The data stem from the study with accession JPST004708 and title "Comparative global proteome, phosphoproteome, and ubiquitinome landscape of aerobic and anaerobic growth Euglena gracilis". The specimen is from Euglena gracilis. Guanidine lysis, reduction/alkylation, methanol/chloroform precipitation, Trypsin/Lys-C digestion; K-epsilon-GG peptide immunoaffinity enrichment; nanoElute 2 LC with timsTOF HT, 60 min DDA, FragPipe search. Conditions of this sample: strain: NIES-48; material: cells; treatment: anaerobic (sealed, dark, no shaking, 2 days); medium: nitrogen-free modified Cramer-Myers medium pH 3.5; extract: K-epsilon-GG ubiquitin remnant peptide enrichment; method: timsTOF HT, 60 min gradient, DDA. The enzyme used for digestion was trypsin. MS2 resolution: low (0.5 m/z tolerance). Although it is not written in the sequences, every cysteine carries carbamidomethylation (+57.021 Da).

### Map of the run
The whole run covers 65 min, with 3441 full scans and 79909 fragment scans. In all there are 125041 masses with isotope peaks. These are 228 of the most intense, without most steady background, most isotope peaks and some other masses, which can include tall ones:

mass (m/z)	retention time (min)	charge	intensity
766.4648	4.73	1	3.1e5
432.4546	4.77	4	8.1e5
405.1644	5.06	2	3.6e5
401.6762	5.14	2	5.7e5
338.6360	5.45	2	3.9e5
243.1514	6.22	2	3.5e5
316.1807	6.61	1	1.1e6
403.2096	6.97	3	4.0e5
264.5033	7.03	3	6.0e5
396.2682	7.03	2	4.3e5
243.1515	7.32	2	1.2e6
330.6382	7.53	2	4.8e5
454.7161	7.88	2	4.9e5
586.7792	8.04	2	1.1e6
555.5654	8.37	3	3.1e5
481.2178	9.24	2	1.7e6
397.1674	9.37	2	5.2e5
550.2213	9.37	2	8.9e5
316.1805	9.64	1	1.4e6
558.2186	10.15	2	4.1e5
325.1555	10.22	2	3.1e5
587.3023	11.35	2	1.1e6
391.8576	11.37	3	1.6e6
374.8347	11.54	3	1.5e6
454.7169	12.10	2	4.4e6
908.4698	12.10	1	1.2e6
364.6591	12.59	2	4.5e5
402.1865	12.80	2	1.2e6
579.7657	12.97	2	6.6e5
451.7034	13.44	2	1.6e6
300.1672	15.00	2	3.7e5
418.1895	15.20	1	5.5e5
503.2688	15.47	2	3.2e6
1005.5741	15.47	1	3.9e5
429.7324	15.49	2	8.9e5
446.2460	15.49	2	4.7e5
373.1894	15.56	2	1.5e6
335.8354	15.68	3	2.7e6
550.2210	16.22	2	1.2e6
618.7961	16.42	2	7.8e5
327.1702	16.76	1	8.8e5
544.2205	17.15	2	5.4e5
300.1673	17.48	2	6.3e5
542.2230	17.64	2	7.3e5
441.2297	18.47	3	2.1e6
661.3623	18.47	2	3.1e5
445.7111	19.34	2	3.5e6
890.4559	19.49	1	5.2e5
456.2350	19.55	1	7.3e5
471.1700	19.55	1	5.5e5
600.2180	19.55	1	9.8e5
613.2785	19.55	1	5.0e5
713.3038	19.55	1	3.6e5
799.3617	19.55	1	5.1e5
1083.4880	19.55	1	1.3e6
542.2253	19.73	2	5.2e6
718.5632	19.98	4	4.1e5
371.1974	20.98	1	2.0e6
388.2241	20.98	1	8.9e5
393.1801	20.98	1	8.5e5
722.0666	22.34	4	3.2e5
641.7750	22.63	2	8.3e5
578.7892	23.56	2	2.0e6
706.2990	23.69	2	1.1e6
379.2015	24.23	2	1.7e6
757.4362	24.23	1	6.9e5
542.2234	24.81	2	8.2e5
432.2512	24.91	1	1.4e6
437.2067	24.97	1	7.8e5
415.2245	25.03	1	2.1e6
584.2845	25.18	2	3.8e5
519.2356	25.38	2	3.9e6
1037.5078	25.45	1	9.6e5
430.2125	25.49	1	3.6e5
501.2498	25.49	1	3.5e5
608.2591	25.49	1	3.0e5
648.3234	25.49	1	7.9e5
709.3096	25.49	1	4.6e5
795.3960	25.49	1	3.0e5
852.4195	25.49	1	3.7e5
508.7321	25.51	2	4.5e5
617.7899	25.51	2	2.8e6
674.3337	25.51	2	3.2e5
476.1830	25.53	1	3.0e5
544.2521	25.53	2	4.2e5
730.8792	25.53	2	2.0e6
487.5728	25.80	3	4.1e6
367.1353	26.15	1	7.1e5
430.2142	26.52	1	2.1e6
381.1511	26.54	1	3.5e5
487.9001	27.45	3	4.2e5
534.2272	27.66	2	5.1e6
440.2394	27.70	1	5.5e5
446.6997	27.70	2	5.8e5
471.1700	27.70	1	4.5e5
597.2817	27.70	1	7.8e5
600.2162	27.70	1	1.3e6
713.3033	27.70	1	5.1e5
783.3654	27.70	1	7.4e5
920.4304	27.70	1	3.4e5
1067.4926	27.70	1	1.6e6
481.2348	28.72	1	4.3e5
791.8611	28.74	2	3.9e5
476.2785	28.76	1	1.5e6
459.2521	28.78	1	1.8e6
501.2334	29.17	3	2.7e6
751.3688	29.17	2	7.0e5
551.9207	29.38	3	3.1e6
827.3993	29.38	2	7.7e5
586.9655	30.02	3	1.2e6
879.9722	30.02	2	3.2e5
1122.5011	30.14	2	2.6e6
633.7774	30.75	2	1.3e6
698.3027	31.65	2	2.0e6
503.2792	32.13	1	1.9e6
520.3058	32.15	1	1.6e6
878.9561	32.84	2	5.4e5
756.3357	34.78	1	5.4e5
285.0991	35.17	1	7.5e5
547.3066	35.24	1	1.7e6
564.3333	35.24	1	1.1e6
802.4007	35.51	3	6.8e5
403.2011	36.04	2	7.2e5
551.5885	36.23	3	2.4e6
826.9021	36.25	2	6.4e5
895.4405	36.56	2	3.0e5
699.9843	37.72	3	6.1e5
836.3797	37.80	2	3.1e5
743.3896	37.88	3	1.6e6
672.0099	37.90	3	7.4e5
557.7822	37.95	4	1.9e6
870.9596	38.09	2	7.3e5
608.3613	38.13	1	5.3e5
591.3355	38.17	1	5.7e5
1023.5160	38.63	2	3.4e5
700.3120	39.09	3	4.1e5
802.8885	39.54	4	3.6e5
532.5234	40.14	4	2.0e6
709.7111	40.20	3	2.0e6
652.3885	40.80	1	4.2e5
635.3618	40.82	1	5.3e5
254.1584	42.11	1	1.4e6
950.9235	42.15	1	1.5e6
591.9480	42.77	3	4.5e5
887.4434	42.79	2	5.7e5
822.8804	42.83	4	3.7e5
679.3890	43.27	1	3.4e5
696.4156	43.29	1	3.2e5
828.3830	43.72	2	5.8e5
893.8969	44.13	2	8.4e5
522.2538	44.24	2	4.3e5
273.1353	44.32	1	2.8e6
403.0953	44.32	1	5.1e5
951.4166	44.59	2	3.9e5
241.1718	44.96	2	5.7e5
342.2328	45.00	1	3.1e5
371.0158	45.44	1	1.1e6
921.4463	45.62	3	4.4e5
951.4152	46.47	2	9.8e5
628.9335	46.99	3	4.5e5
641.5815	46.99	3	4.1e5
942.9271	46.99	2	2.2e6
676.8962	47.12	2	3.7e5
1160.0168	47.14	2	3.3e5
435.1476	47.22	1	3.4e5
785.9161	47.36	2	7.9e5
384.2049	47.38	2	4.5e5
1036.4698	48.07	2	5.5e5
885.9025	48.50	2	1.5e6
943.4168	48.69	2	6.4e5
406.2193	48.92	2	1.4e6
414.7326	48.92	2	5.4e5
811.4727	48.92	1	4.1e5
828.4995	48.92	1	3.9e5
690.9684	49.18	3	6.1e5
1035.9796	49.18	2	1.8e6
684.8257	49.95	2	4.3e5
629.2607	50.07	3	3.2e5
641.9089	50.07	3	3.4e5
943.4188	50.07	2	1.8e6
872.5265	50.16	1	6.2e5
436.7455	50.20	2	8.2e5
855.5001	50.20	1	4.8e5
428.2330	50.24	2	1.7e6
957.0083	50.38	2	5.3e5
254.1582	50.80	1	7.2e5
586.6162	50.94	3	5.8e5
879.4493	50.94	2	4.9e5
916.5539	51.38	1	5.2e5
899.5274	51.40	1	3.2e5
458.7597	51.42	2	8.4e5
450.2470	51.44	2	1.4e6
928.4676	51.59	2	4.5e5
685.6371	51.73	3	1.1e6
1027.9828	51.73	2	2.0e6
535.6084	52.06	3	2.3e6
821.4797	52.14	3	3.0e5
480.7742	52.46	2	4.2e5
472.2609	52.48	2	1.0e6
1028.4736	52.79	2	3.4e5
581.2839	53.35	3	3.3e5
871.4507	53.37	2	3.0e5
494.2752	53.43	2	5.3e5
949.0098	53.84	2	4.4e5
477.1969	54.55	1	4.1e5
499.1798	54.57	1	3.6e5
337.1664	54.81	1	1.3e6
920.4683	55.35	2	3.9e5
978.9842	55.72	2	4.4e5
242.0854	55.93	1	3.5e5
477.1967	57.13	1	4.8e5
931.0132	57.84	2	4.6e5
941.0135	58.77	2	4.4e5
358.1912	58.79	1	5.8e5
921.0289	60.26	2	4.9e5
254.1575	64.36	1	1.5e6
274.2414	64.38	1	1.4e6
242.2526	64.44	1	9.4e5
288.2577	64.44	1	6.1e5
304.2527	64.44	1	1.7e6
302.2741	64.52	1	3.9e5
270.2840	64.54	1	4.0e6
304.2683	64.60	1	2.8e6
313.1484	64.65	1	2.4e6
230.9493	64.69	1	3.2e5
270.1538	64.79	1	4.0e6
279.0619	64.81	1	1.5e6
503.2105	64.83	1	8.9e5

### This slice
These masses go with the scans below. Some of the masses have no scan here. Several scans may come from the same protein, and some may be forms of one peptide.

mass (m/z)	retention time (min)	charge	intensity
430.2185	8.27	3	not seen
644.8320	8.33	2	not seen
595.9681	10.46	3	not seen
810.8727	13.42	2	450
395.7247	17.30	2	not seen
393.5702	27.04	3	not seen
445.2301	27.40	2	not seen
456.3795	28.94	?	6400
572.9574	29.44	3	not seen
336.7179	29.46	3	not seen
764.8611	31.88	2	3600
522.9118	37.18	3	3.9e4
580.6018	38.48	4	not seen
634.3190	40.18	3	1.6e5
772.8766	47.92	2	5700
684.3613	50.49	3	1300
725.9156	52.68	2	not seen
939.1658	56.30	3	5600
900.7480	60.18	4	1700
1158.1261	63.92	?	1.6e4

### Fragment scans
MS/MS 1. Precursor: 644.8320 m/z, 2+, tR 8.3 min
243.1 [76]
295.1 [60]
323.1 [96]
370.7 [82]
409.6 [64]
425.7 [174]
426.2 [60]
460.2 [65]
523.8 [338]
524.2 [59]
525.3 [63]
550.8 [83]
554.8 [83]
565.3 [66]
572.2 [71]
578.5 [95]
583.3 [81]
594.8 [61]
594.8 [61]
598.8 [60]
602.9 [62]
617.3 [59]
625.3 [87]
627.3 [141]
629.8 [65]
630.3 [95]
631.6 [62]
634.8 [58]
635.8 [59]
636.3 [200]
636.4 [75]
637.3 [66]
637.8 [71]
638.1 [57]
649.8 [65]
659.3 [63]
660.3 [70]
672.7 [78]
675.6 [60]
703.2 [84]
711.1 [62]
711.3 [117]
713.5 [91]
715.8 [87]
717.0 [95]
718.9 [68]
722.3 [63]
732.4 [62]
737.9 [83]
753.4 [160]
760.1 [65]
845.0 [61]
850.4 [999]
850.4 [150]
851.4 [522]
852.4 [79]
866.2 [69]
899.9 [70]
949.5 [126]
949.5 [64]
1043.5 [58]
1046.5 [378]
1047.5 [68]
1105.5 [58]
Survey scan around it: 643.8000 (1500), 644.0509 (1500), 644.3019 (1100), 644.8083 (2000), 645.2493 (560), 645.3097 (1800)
Fragment annotation: b3 (243.1) | b4-NH3 (323.1) | y7++ (425.7) | y9++ (523.8) | precursor-H2O++ (635.8) | y6 (753.4) | y7 (850.4) | y8 (949.5) | y9 (1046.5) | y9 iso1 (1047.5)
ID: GNAPVPNAHFHK, probability 90%
Source protein: 60S large subunit ribosomal protein eL13 (A0A7L5NWR3, Euglena gracilis)

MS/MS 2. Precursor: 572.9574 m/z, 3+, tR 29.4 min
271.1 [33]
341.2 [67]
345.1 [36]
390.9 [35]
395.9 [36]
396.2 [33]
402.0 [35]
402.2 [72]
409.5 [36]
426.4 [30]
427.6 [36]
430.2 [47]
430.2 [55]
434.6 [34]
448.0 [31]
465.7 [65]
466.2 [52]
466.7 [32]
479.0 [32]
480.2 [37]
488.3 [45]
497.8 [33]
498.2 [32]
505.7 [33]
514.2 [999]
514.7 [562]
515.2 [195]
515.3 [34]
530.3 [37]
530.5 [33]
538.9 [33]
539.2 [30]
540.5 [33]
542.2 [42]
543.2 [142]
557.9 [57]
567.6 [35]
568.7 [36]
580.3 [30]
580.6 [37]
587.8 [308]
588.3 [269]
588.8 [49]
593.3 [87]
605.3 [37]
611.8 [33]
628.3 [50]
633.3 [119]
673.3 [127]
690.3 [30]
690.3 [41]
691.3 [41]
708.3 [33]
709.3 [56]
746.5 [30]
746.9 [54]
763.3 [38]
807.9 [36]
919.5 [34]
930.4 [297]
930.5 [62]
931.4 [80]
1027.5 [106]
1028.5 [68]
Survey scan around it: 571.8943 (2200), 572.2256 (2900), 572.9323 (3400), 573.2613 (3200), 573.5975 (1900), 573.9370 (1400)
Fragment annotation: b4 (430.2) | y7++ (465.7) | y8++ (514.2) | b5 (543.2) | y9++ (587.8) | y4 (633.3) | b6-NH3 (673.3) | b6 (690.3) | y7 (930.4) | y8 (1027.5) | y8 iso1 (1028.5)
ID: DSNLLFPPEASEK[GG]R, probability 90%
Source protein: 40S small subunit ribosomal protein eS27 (A0A7L5NT12, Euglena gracilis)

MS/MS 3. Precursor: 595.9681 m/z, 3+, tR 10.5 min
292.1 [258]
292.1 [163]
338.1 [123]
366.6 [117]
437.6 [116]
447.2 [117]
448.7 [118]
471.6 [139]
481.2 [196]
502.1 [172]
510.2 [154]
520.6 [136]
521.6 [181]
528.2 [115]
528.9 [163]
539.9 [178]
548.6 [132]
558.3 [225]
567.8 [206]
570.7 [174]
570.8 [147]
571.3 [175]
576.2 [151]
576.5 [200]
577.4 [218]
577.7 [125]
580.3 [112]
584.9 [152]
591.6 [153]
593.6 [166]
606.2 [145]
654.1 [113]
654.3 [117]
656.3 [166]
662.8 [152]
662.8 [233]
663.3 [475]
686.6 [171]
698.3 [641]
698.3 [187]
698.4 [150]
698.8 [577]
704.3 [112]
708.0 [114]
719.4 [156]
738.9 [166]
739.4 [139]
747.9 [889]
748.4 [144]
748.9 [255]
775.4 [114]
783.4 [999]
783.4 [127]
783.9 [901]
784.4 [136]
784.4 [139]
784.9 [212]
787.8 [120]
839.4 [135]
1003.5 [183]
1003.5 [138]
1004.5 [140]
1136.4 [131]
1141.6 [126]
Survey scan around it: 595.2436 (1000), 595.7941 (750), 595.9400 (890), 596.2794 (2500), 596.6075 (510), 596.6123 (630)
Fragment annotation: b3 (292.1) | y9++ (570.7) | y11++ (663.3) | y12++ (698.3) | y13++ (747.9) | y14++ (783.9) | y8 (1003.5)
ID: GYAVAALHGDK[GG]SQQAR, probability 90%
Source protein: RNA helicase (DDX3A, A0AA51UAP6, Euglena gracilis)

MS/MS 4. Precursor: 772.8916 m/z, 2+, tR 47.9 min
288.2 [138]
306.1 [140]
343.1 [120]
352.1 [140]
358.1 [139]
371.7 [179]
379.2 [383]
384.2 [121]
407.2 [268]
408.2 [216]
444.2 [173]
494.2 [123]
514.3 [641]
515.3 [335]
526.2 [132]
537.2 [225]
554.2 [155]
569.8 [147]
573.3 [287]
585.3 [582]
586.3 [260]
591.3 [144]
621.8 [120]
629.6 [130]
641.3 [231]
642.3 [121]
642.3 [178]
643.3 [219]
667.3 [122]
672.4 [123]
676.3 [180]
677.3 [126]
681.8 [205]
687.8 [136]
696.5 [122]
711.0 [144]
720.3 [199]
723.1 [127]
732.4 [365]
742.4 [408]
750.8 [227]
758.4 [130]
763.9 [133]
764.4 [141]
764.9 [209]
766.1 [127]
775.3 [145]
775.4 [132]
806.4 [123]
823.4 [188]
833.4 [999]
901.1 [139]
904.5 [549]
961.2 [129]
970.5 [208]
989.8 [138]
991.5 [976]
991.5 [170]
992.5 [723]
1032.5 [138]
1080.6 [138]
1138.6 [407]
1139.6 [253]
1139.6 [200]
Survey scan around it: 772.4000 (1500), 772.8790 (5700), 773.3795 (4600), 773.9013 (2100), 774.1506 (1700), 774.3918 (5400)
Fragment annotation: y2 (288.2) | a4 (379.2) | b4 (407.2) | y4 (514.3) | a5 (526.2) | b5 (554.2) | y10++ (569.8) | y5 (585.3) | y5 iso1 (586.3) | b6 (641.3) | b6 iso1 (642.3) | y11++ (643.3) | y6 (732.4) | precursor-H2O++ (763.9) | y7 (833.4) | y8 (904.5) | y9 (991.5) | y10 (1138.6) | y10 iso1 (1139.6)
ID: TTGFFSATFAPELR, probability 99%
Source protein: RNA helicase (DDX3A, A0AA51UAP6, Euglena gracilis)

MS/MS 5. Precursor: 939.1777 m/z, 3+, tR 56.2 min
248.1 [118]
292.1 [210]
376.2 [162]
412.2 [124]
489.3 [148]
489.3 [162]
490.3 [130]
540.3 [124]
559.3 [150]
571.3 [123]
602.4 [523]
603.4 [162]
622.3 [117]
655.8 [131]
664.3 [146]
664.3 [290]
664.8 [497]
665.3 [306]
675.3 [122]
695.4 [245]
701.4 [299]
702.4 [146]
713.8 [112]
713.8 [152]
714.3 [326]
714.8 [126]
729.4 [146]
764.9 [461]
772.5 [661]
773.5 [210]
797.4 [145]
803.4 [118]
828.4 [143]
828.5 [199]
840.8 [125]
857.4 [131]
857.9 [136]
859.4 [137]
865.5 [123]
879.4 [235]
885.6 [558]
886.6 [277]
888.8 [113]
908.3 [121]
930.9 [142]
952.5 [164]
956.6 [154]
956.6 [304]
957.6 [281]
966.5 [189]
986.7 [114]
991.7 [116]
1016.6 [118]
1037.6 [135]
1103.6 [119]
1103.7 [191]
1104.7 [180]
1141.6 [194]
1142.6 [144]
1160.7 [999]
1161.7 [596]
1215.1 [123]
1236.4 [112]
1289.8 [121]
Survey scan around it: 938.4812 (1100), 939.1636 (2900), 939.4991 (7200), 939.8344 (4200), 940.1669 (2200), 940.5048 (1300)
Fragment annotation: y2 (248.1) | y4 (376.2) | y5 (489.3) | b5 (540.3) | b11++ (571.3) | y6 (602.4) | y6 iso1 (603.4) | b13++ (664.8) | a6 (675.3) | y14++ (695.4) | y7 (701.4) | y7 iso1 (702.4) | b14++ (714.3) | b15++ (764.9) | y8 (772.5) | y8 iso1 (773.5) | b16++ (828.5) | b17++ (857.4) | b8 (859.4) | y9 (885.6) | y9 iso1 (886.6) | b18++ or y19++ (930.9) | y10 (956.6) | b19++ (966.5) | y11 (1103.7) | b11 (1141.6) | b11 iso1 (1142.6) | y12 (1160.7) | y12 iso1 (1161.7)
ID: VVGFHYVGPNAGEVTQGFALAVILGATK, probability 99%
Source protein: thioredoxin-disulfide reductase (NADPH) (ntr2, W8VZ54, Euglena gracilis)

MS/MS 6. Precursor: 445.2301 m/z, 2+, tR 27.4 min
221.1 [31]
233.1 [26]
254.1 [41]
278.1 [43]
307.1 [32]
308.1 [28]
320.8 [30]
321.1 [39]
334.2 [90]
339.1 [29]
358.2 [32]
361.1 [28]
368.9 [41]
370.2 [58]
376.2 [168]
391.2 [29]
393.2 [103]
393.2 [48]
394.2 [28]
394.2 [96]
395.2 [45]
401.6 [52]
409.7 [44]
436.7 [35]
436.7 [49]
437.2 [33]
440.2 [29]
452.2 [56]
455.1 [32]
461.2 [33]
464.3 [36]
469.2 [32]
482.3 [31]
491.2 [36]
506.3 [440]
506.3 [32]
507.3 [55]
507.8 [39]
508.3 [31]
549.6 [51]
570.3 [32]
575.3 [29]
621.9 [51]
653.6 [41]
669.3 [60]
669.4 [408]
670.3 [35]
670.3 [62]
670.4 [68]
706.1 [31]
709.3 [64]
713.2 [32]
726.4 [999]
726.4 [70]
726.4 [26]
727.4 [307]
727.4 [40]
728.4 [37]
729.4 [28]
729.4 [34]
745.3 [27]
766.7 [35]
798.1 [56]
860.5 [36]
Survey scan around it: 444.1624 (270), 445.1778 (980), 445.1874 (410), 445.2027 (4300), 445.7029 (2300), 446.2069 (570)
Fragment annotation: b2 (221.1) | y3-NH3 (376.2) | y3 (393.2) | y4 (506.3) | y5 (669.4) | y5 iso1 (670.3) | y6-NH3 (709.3) | y6 (726.4)
ID: YGYIFAR, probability 90%
Source protein: RNA helicase (DDX3A, A0AA51UAP6, Euglena gracilis)

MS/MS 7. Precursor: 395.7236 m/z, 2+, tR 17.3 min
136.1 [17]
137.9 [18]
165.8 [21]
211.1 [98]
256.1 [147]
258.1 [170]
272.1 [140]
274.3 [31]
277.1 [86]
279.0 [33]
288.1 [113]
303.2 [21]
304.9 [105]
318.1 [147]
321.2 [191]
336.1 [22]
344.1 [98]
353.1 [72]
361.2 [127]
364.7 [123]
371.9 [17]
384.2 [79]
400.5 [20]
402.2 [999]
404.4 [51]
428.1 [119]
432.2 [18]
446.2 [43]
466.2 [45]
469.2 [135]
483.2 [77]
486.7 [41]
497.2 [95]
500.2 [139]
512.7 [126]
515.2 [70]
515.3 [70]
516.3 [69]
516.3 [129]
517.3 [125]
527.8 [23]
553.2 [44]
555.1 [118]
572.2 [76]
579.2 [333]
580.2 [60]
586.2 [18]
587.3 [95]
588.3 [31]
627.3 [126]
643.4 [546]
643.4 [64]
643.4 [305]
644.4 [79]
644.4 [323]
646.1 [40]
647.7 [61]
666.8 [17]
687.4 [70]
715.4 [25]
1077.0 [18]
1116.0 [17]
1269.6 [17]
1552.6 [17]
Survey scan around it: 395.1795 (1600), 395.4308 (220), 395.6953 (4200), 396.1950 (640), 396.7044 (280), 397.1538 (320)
Fragment annotation: b3-H2O (258.1) | y3-NH3 (288.1) | a4 (361.2) | y4-H2O (384.2) | y4 (402.2) | b5-NH3 (469.2) | y5-H2O (497.2) | y5 (515.3) | b7-NH3 (627.3) | y7 (643.4) | b7 (644.4)
ID: FGALPSAK, probability 99%
Source protein: 60S ribosomal protein L36 (A0A7L5NWL4, Euglena gracilis)

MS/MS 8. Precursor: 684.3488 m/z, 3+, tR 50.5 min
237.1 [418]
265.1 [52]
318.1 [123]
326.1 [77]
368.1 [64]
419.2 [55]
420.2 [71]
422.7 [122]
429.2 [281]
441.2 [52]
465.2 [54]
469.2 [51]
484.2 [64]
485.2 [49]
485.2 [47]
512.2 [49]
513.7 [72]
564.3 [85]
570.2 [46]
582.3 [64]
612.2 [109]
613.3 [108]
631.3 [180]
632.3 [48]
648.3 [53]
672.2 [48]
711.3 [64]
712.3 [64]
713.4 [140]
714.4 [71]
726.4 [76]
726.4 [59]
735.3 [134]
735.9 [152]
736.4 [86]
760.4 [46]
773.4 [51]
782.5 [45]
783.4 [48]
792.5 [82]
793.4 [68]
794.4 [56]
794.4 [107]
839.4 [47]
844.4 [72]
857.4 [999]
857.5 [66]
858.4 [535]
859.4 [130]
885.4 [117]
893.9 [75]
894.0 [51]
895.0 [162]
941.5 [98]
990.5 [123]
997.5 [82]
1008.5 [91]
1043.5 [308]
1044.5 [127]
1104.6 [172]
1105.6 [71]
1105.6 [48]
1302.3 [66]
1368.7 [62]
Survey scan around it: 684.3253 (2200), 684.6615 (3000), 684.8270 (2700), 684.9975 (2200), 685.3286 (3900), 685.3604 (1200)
Fragment annotation: a2 (237.1) | b2 (265.1) | y7++ (429.2) | a4 (441.2) | b4 (469.2) | y4-H2O (512.2) | b5-H2O (564.3) | b5 (582.3) | y5 (631.3) | y5 iso1 (632.3) | y12-H2O++ (726.4) | y12++ (735.9) | y6 (760.4) | y7-H2O (839.4) | y7 (857.4) | y15-NH3++ or y15-H2O++ (885.4) | y15++ (893.9) | b9-H2O (990.5) | b9 (1008.5) | y8 (1043.5) | y8 iso1 (1044.5) | y11 (1368.7)
ID: TYGFLTPDLWPETHFVK, probability 99%
Source protein: Small ribosomal subunit protein uS5 (A0A7L5NZR6, Euglena gracilis)

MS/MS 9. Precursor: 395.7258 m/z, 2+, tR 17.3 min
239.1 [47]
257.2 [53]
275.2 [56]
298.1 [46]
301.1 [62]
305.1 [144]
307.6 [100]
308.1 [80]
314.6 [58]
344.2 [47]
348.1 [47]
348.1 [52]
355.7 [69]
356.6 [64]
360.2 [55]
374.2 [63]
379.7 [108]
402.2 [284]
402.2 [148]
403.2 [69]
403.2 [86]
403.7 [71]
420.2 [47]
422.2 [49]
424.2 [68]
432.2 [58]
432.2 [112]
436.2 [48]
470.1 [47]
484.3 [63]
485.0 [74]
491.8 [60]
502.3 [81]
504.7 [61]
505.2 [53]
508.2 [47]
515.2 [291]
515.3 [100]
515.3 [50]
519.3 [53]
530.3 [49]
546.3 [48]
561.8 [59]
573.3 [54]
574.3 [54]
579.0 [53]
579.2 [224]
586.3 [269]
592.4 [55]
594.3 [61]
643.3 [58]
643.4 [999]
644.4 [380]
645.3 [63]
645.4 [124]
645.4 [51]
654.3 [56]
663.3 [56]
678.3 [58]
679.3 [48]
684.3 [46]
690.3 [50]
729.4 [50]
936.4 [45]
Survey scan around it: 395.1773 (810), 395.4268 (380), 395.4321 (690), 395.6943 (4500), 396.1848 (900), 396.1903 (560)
The same precursor as scan 7 and at about the same time. The peaks in common include scan 7's y4, y5 and y7.
Fragment annotation: y3 (305.1) | y4 (402.2) | y5 (515.2) | b6 (573.3) | y6 (586.3) | y7 (643.4)
ID: FGALPSAK, probability 99%
Source protein: 60S ribosomal protein L36 (A0A7L5NWL4, Euglena gracilis)

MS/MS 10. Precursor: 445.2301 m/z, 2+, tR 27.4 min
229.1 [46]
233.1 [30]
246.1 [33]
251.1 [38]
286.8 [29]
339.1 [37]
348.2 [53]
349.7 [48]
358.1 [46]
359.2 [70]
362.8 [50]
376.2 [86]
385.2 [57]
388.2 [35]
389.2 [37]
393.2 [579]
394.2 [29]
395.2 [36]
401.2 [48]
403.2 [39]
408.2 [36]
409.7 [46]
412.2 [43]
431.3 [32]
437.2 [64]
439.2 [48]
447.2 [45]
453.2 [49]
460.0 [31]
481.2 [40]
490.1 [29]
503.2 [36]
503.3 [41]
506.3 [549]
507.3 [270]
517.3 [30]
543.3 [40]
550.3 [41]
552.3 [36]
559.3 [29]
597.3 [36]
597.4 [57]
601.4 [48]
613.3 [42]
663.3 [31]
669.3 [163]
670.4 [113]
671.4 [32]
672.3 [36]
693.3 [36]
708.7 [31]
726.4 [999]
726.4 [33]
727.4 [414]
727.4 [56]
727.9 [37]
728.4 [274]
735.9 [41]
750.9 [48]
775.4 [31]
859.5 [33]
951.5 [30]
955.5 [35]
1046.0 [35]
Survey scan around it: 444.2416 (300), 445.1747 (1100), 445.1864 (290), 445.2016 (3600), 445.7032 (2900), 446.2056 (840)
Same precursor as scan 6 and at about the same time. Shared peaks include that scan's y3, y4, y5 and y6.
Fragment annotation: y2-NH3 (229.1) | y2 (246.1) | y3-NH3 (376.2) | y3 (393.2) | y3 iso1 (394.2) | y4 (506.3) | y5 (669.3) | y6 (726.4)
ID: YGYIFAR, probability 99%
Source protein: RNA helicase (DDX3A, A0AA51UAP6, Euglena gracilis)

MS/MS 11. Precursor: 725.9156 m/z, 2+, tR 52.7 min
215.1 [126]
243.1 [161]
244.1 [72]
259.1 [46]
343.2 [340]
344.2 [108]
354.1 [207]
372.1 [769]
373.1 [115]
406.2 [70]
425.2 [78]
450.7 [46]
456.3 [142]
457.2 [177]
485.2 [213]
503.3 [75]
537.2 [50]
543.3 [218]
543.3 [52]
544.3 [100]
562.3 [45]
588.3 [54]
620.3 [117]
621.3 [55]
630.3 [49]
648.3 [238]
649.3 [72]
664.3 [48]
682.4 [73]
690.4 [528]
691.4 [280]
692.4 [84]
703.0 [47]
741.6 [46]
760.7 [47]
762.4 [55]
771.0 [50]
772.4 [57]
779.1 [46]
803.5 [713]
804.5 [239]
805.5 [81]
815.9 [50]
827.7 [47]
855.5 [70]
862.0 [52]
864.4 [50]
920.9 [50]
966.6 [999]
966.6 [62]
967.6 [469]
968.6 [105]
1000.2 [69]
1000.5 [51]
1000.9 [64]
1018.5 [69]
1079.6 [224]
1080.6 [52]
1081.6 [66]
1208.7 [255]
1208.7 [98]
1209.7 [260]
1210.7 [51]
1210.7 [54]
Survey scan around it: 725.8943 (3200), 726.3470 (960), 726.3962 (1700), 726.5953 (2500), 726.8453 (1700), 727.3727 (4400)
Fragment annotation: a2 (215.1) | b2 (243.1) | y3 (343.2) | b3-H2O (354.1) | b3 (372.1) | b3 iso1 (373.1) | y4 (456.3) | a4 (457.2) | b4 (485.2) | y5 (543.3) | a5 (620.3) | b5-H2O (630.3) | b5 (648.3) | b5 iso1 (649.3) | y6 (690.4) | y6 iso1 (691.4) | y7 (803.5) | y7 iso1 (804.5) | y8 (966.6) | y9 (1079.6) | y10 (1208.7)
ID: LEEIYLFSLPVK, probability 99%
Source protein: Small ribosomal subunit protein uS5 (A0A7L5NZR6, Euglena gracilis)

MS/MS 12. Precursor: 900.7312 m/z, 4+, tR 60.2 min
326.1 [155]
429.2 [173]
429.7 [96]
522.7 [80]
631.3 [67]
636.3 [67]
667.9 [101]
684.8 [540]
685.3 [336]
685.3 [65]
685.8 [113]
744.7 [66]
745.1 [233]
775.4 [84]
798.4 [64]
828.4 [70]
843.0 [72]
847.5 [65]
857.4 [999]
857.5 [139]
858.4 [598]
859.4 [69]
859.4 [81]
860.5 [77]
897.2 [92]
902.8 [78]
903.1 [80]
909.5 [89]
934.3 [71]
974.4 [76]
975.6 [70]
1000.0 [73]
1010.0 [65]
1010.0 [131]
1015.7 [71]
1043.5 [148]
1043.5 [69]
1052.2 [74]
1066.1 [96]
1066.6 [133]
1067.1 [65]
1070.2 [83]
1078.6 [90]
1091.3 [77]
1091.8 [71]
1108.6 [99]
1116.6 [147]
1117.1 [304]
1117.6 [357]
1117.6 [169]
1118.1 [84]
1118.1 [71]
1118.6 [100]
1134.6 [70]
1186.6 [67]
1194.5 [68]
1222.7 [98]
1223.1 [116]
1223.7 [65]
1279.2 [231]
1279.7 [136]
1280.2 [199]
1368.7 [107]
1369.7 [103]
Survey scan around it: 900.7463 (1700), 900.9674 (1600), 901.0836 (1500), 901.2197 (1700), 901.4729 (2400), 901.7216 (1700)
Against scan 8, this peptide measures about 1548.87 Da heavier. Shared peaks include scan 8's y5, y7, y7++, y8 and y11.
Fragment annotation: y7++ (429.2) | y5 (631.3) | y10++ (636.3) | y11++ (685.3) | b21+++ (745.1) | b15++ (775.4) | y7 (857.4) | y8 (1043.5) | b20++ (1066.1) | b29+++ (1070.2) | b21++ (1116.6) | b23++ (1223.1) | b24++ (1279.2) | y11 (1368.7) | y11 iso1 (1369.7)
ID: TLGNFVKATFAALSKTYGFLTPDLWPETHFVK, probability 90%
Source protein: Small ribosomal subunit protein uS5 (A0A7L5NZR6, Euglena gracilis)

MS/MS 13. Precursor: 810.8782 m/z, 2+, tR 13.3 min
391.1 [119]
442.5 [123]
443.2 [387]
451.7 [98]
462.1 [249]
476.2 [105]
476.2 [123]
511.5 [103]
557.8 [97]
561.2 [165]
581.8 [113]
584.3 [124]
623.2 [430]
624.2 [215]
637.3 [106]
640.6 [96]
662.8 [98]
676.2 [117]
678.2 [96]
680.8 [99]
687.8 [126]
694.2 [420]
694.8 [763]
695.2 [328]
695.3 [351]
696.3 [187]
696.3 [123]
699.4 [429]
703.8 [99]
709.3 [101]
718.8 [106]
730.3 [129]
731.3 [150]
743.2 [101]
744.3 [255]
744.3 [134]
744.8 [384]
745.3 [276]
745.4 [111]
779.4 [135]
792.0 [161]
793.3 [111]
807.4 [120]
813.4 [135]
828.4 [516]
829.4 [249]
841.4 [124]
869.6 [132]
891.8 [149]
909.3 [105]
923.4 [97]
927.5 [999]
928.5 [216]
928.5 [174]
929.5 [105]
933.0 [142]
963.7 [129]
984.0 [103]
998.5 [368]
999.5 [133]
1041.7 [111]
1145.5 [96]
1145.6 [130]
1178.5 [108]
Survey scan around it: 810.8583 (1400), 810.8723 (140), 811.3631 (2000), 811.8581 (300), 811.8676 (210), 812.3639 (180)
Fragment annotation: b3 (443.2) | y4 (476.2) | y5 (623.2) | y5 iso1 (624.2) | y6-H2O (676.2) | y6 (694.2) | b12++ (694.8) | b6 (699.4) | b13++ (744.8) | y7 (793.3) | b7 (828.4) | b7 iso1 (829.4) | b8 (927.5) | b8 iso1 (928.5) | b9 (998.5) | b9 iso1 (999.5) | b10 (1145.6) | y11 (1178.5)
ID: TK[GG]VGQAEVAM[Oxidation]QDVD, probability 99%
Source protein: 60S large subunit ribosomal protein uL24 (A0A7L5NT22, Euglena gracilis)

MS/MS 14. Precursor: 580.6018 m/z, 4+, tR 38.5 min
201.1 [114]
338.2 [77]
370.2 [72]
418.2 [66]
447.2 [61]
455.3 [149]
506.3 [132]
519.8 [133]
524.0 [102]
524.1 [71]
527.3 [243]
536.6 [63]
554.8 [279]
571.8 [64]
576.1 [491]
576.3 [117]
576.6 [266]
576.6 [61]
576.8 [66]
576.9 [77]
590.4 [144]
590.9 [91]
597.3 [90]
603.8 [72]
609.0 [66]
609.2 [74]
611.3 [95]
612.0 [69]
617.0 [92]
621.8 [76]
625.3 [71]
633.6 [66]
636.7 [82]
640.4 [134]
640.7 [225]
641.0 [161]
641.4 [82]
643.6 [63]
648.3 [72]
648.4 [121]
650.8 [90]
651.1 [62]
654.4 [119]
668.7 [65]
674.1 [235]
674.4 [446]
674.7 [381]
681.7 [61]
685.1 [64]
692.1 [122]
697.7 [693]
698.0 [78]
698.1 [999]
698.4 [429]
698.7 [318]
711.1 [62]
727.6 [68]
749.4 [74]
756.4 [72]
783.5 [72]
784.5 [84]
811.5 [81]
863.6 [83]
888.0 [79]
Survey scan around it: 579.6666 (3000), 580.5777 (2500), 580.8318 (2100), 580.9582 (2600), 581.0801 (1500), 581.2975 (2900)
Fragment annotation: a2 or b4++ (201.1) | y8++ or b5-NH3 (455.3) | y4 (527.3) | y10++ or b17-H2O+++ (554.8) | precursor-H2O++++ (576.1) | y11++ (590.4) | b12-H2O++ (597.3) | y17+++ (617.0) | y5 (640.4) | y12++ (654.4) | y19+++ (674.4) | y20+++ (698.1) | y13++ (711.1) | a8 (784.5)
ID: EVATAIRASIQAAKVAVIPVRR, probability 99%
Source protein: Small ribosomal subunit protein uS5 (A0A7L5NZR6, Euglena gracilis)

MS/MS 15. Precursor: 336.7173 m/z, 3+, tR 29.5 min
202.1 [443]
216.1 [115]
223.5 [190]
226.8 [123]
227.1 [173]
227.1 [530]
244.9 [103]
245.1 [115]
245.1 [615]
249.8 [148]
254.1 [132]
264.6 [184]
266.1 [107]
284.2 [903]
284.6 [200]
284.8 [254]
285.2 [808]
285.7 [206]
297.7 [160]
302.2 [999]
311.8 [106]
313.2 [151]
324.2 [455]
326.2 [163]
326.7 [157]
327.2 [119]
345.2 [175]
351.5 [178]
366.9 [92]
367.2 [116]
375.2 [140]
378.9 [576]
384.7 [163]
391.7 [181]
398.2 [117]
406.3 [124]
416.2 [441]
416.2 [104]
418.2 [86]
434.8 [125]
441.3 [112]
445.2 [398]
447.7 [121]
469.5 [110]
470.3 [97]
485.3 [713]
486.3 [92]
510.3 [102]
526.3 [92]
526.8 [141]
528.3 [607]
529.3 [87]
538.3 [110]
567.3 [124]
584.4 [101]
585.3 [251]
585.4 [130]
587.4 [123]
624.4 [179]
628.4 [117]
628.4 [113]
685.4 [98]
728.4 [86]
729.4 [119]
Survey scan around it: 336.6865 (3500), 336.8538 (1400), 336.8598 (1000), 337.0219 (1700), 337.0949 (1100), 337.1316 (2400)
Fragment annotation: none
ID: unknown

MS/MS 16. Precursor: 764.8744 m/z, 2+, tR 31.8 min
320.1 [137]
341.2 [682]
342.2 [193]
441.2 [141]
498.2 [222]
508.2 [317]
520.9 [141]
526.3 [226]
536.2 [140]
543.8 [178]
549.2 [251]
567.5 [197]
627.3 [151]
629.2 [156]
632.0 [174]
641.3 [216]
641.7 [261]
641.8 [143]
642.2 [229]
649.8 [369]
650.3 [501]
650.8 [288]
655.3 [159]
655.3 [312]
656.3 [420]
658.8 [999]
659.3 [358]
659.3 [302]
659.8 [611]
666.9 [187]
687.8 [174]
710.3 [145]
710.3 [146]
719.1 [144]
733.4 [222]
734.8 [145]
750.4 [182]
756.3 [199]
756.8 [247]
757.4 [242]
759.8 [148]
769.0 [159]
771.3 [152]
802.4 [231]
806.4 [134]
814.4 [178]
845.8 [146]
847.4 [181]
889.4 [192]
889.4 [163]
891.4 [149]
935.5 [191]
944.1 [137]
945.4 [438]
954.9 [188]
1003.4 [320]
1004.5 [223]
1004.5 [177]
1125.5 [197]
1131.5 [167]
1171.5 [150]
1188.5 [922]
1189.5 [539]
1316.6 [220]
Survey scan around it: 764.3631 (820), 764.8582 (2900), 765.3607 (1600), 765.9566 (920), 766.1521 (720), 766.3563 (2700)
Fragment annotation: b3 (341.2) | y4 (508.2) | b5 (526.3) | y5 (655.3) | y11++ (658.8) | b7-NH3 (710.3) | y6 (802.4) | y7 (889.4) | y8 (1003.4) | y9 (1131.5) | y10-NH3 (1171.5) | y10 (1188.5) | y10 iso1 (1189.5) | y11 (1316.6)
ID: LVQGQNSFFM[Oxidation]DVK, probability 99%
Source protein: 40S small subunit ribosomal protein eS27 (A0A7L5NT12, Euglena gracilis)

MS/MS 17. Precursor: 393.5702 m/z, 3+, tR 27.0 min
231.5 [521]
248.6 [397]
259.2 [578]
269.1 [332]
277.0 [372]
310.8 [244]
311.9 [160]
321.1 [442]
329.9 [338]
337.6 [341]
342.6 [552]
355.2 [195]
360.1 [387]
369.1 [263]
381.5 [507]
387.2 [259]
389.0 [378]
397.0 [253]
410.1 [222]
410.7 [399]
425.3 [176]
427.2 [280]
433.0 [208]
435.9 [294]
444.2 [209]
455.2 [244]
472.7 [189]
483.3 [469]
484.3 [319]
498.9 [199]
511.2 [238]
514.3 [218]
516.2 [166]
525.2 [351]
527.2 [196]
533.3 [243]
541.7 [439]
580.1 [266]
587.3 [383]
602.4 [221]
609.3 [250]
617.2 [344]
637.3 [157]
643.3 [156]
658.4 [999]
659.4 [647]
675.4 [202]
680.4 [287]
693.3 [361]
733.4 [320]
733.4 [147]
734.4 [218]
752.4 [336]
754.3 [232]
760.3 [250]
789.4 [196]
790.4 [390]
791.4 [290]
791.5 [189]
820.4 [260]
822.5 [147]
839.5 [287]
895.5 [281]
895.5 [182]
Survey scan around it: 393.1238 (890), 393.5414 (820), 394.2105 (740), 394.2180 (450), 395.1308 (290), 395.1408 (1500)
Fragment annotation: none
ID: no reliable match

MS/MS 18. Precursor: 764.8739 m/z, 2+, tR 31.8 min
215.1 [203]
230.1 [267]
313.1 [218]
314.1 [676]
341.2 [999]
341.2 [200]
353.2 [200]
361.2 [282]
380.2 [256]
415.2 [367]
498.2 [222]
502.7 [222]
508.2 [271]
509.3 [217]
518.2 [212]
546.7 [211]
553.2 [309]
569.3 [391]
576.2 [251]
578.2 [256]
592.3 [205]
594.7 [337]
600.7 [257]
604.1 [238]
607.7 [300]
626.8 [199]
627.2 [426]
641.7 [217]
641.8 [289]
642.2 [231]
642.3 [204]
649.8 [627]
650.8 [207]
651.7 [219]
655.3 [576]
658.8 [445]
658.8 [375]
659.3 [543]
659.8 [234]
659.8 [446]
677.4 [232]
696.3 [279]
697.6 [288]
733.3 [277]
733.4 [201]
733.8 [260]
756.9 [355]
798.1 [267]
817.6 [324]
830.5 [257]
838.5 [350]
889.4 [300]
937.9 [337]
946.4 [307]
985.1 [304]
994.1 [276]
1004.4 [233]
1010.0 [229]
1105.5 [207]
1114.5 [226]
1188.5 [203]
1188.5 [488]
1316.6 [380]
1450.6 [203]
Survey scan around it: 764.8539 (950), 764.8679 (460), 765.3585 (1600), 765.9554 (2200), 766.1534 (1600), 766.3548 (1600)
The same precursor as scan 16 and at about the same time. Recurring here: scan 16's b3, y4, y5, y7, y10 and y11.
Fragment annotation: a3 (313.1) | b3 (341.2) | y3 (361.2) | b4-H2O (380.2) | y8++ (502.7) | y4 (508.2) | y10++ (594.7) | y5 (655.3) | y11++ (659.3) | y7 (889.4) | b9-NH3 (1004.4) | y9-NH3 (1114.5) | y10 (1188.5) | y11 (1316.6)
ID: LVQGQNSFFM[Oxidation]DVK, probability 99%
Source protein: 40S small subunit ribosomal protein eS27 (A0A7L5NT12, Euglena gracilis)

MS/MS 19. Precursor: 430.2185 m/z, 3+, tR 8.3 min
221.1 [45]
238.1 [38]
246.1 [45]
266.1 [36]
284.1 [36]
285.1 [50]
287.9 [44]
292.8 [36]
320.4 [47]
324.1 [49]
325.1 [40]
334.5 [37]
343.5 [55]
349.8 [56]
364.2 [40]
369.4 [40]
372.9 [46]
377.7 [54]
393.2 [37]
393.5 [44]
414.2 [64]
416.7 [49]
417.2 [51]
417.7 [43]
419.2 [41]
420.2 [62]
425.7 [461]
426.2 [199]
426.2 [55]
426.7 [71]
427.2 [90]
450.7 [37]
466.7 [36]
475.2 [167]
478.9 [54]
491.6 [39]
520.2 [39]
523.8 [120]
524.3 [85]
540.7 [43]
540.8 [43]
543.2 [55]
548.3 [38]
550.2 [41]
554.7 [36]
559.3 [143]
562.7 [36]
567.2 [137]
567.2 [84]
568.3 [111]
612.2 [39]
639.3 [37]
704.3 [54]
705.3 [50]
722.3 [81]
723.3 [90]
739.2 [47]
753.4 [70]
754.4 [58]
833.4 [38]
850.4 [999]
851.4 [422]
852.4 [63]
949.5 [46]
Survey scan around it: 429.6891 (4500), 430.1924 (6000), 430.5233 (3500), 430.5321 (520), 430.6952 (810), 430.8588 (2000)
Same neutral mass as scan 1, at another charge and at about the same time. The peaks in common include that scan's y6, y7, y7++, y8 and y9++.
Fragment annotation: y2 (284.1) | y7++ (425.7) | y8++ (475.2) | y9++ (523.8) | y10++ (559.3) | y5 (639.3) | y6 (753.4) | y7 (850.4) | y7 iso1 (851.4) | y8 (949.5)
ID: GNAPVPNAHFHK, probability 99%
Source protein: 60S large subunit ribosomal protein eL13 (A0A7L5NWR3, Euglena gracilis)

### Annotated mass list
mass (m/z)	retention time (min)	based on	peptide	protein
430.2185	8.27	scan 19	GNAPVPNAHFHK	60S large subunit ribosomal protein eL13 (A0A7L5NWR3)
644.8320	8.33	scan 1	GNAPVPNAHFHK	60S large subunit ribosomal protein eL13 (A0A7L5NWR3)
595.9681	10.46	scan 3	GYAVAALHGDK[GG]SQQAR	DDX3A
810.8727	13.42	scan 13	TK[GG]VGQAEVAM[Oxidation]QDVD	60S large subunit ribosomal protein uL24 (A0A7L5NT22)
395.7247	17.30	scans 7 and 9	FGALPSAK	60S ribosomal protein L36 (A0A7L5NWL4)
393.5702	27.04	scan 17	unknown	-
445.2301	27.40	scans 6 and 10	YGYIFAR	DDX3A
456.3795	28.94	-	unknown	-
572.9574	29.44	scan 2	DSNLLFPPEASEK[GG]R	40S small subunit ribosomal protein eS27 (A0A7L5NT12)
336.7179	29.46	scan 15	unknown	-
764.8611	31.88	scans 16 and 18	LVQGQNSFFM[Oxidation]DVK	40S small subunit ribosomal protein eS27 (A0A7L5NT12)
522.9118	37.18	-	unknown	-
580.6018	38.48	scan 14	EVATAIRASIQAAKVAVIPVRR	Small ribosomal subunit protein uS5 (A0A7L5NZR6)
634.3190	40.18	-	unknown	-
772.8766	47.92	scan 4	TTGFFSATFAPELR	DDX3A
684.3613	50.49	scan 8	TYGFLTPDLWPETHFVK	Small ribosomal subunit protein uS5 (A0A7L5NZR6)
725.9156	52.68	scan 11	LEEIYLFSLPVK	Small ribosomal subunit protein uS5 (A0A7L5NZR6)
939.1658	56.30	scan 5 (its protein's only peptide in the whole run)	VVGFHYVGPNAGEVTQGFALAVILGATK	ntr2 (rests on one peptide)
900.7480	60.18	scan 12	TLGNFVKATFAALSKTYGFLTPDLWPETHFVK	Small ribosomal subunit protein uS5 (A0A7L5NZR6)
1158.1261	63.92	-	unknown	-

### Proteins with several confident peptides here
- Scans 2, 16 and 18: 2 peptides of 40S small subunit ribosomal protein eS27 (A0A7L5NT12, Euglena gracilis). These scans cover residues 6-19 and 26-38 of its 86 residues.
- Scans 3, 4, 6 and 10: 3 peptides of RNA helicase (DDX3A, A0AA51UAP6, Euglena gracilis). These scans cover residues 267-280, 296-302 and 365-380 of its 567 residues.
- Scans 8, 11, 12 and 14: 4 peptides of Small ribosomal subunit protein uS5 (A0A7L5NZR6, Euglena gracilis). These scans cover residues 51-62, 121-142 and 207-238 of its 257 residues.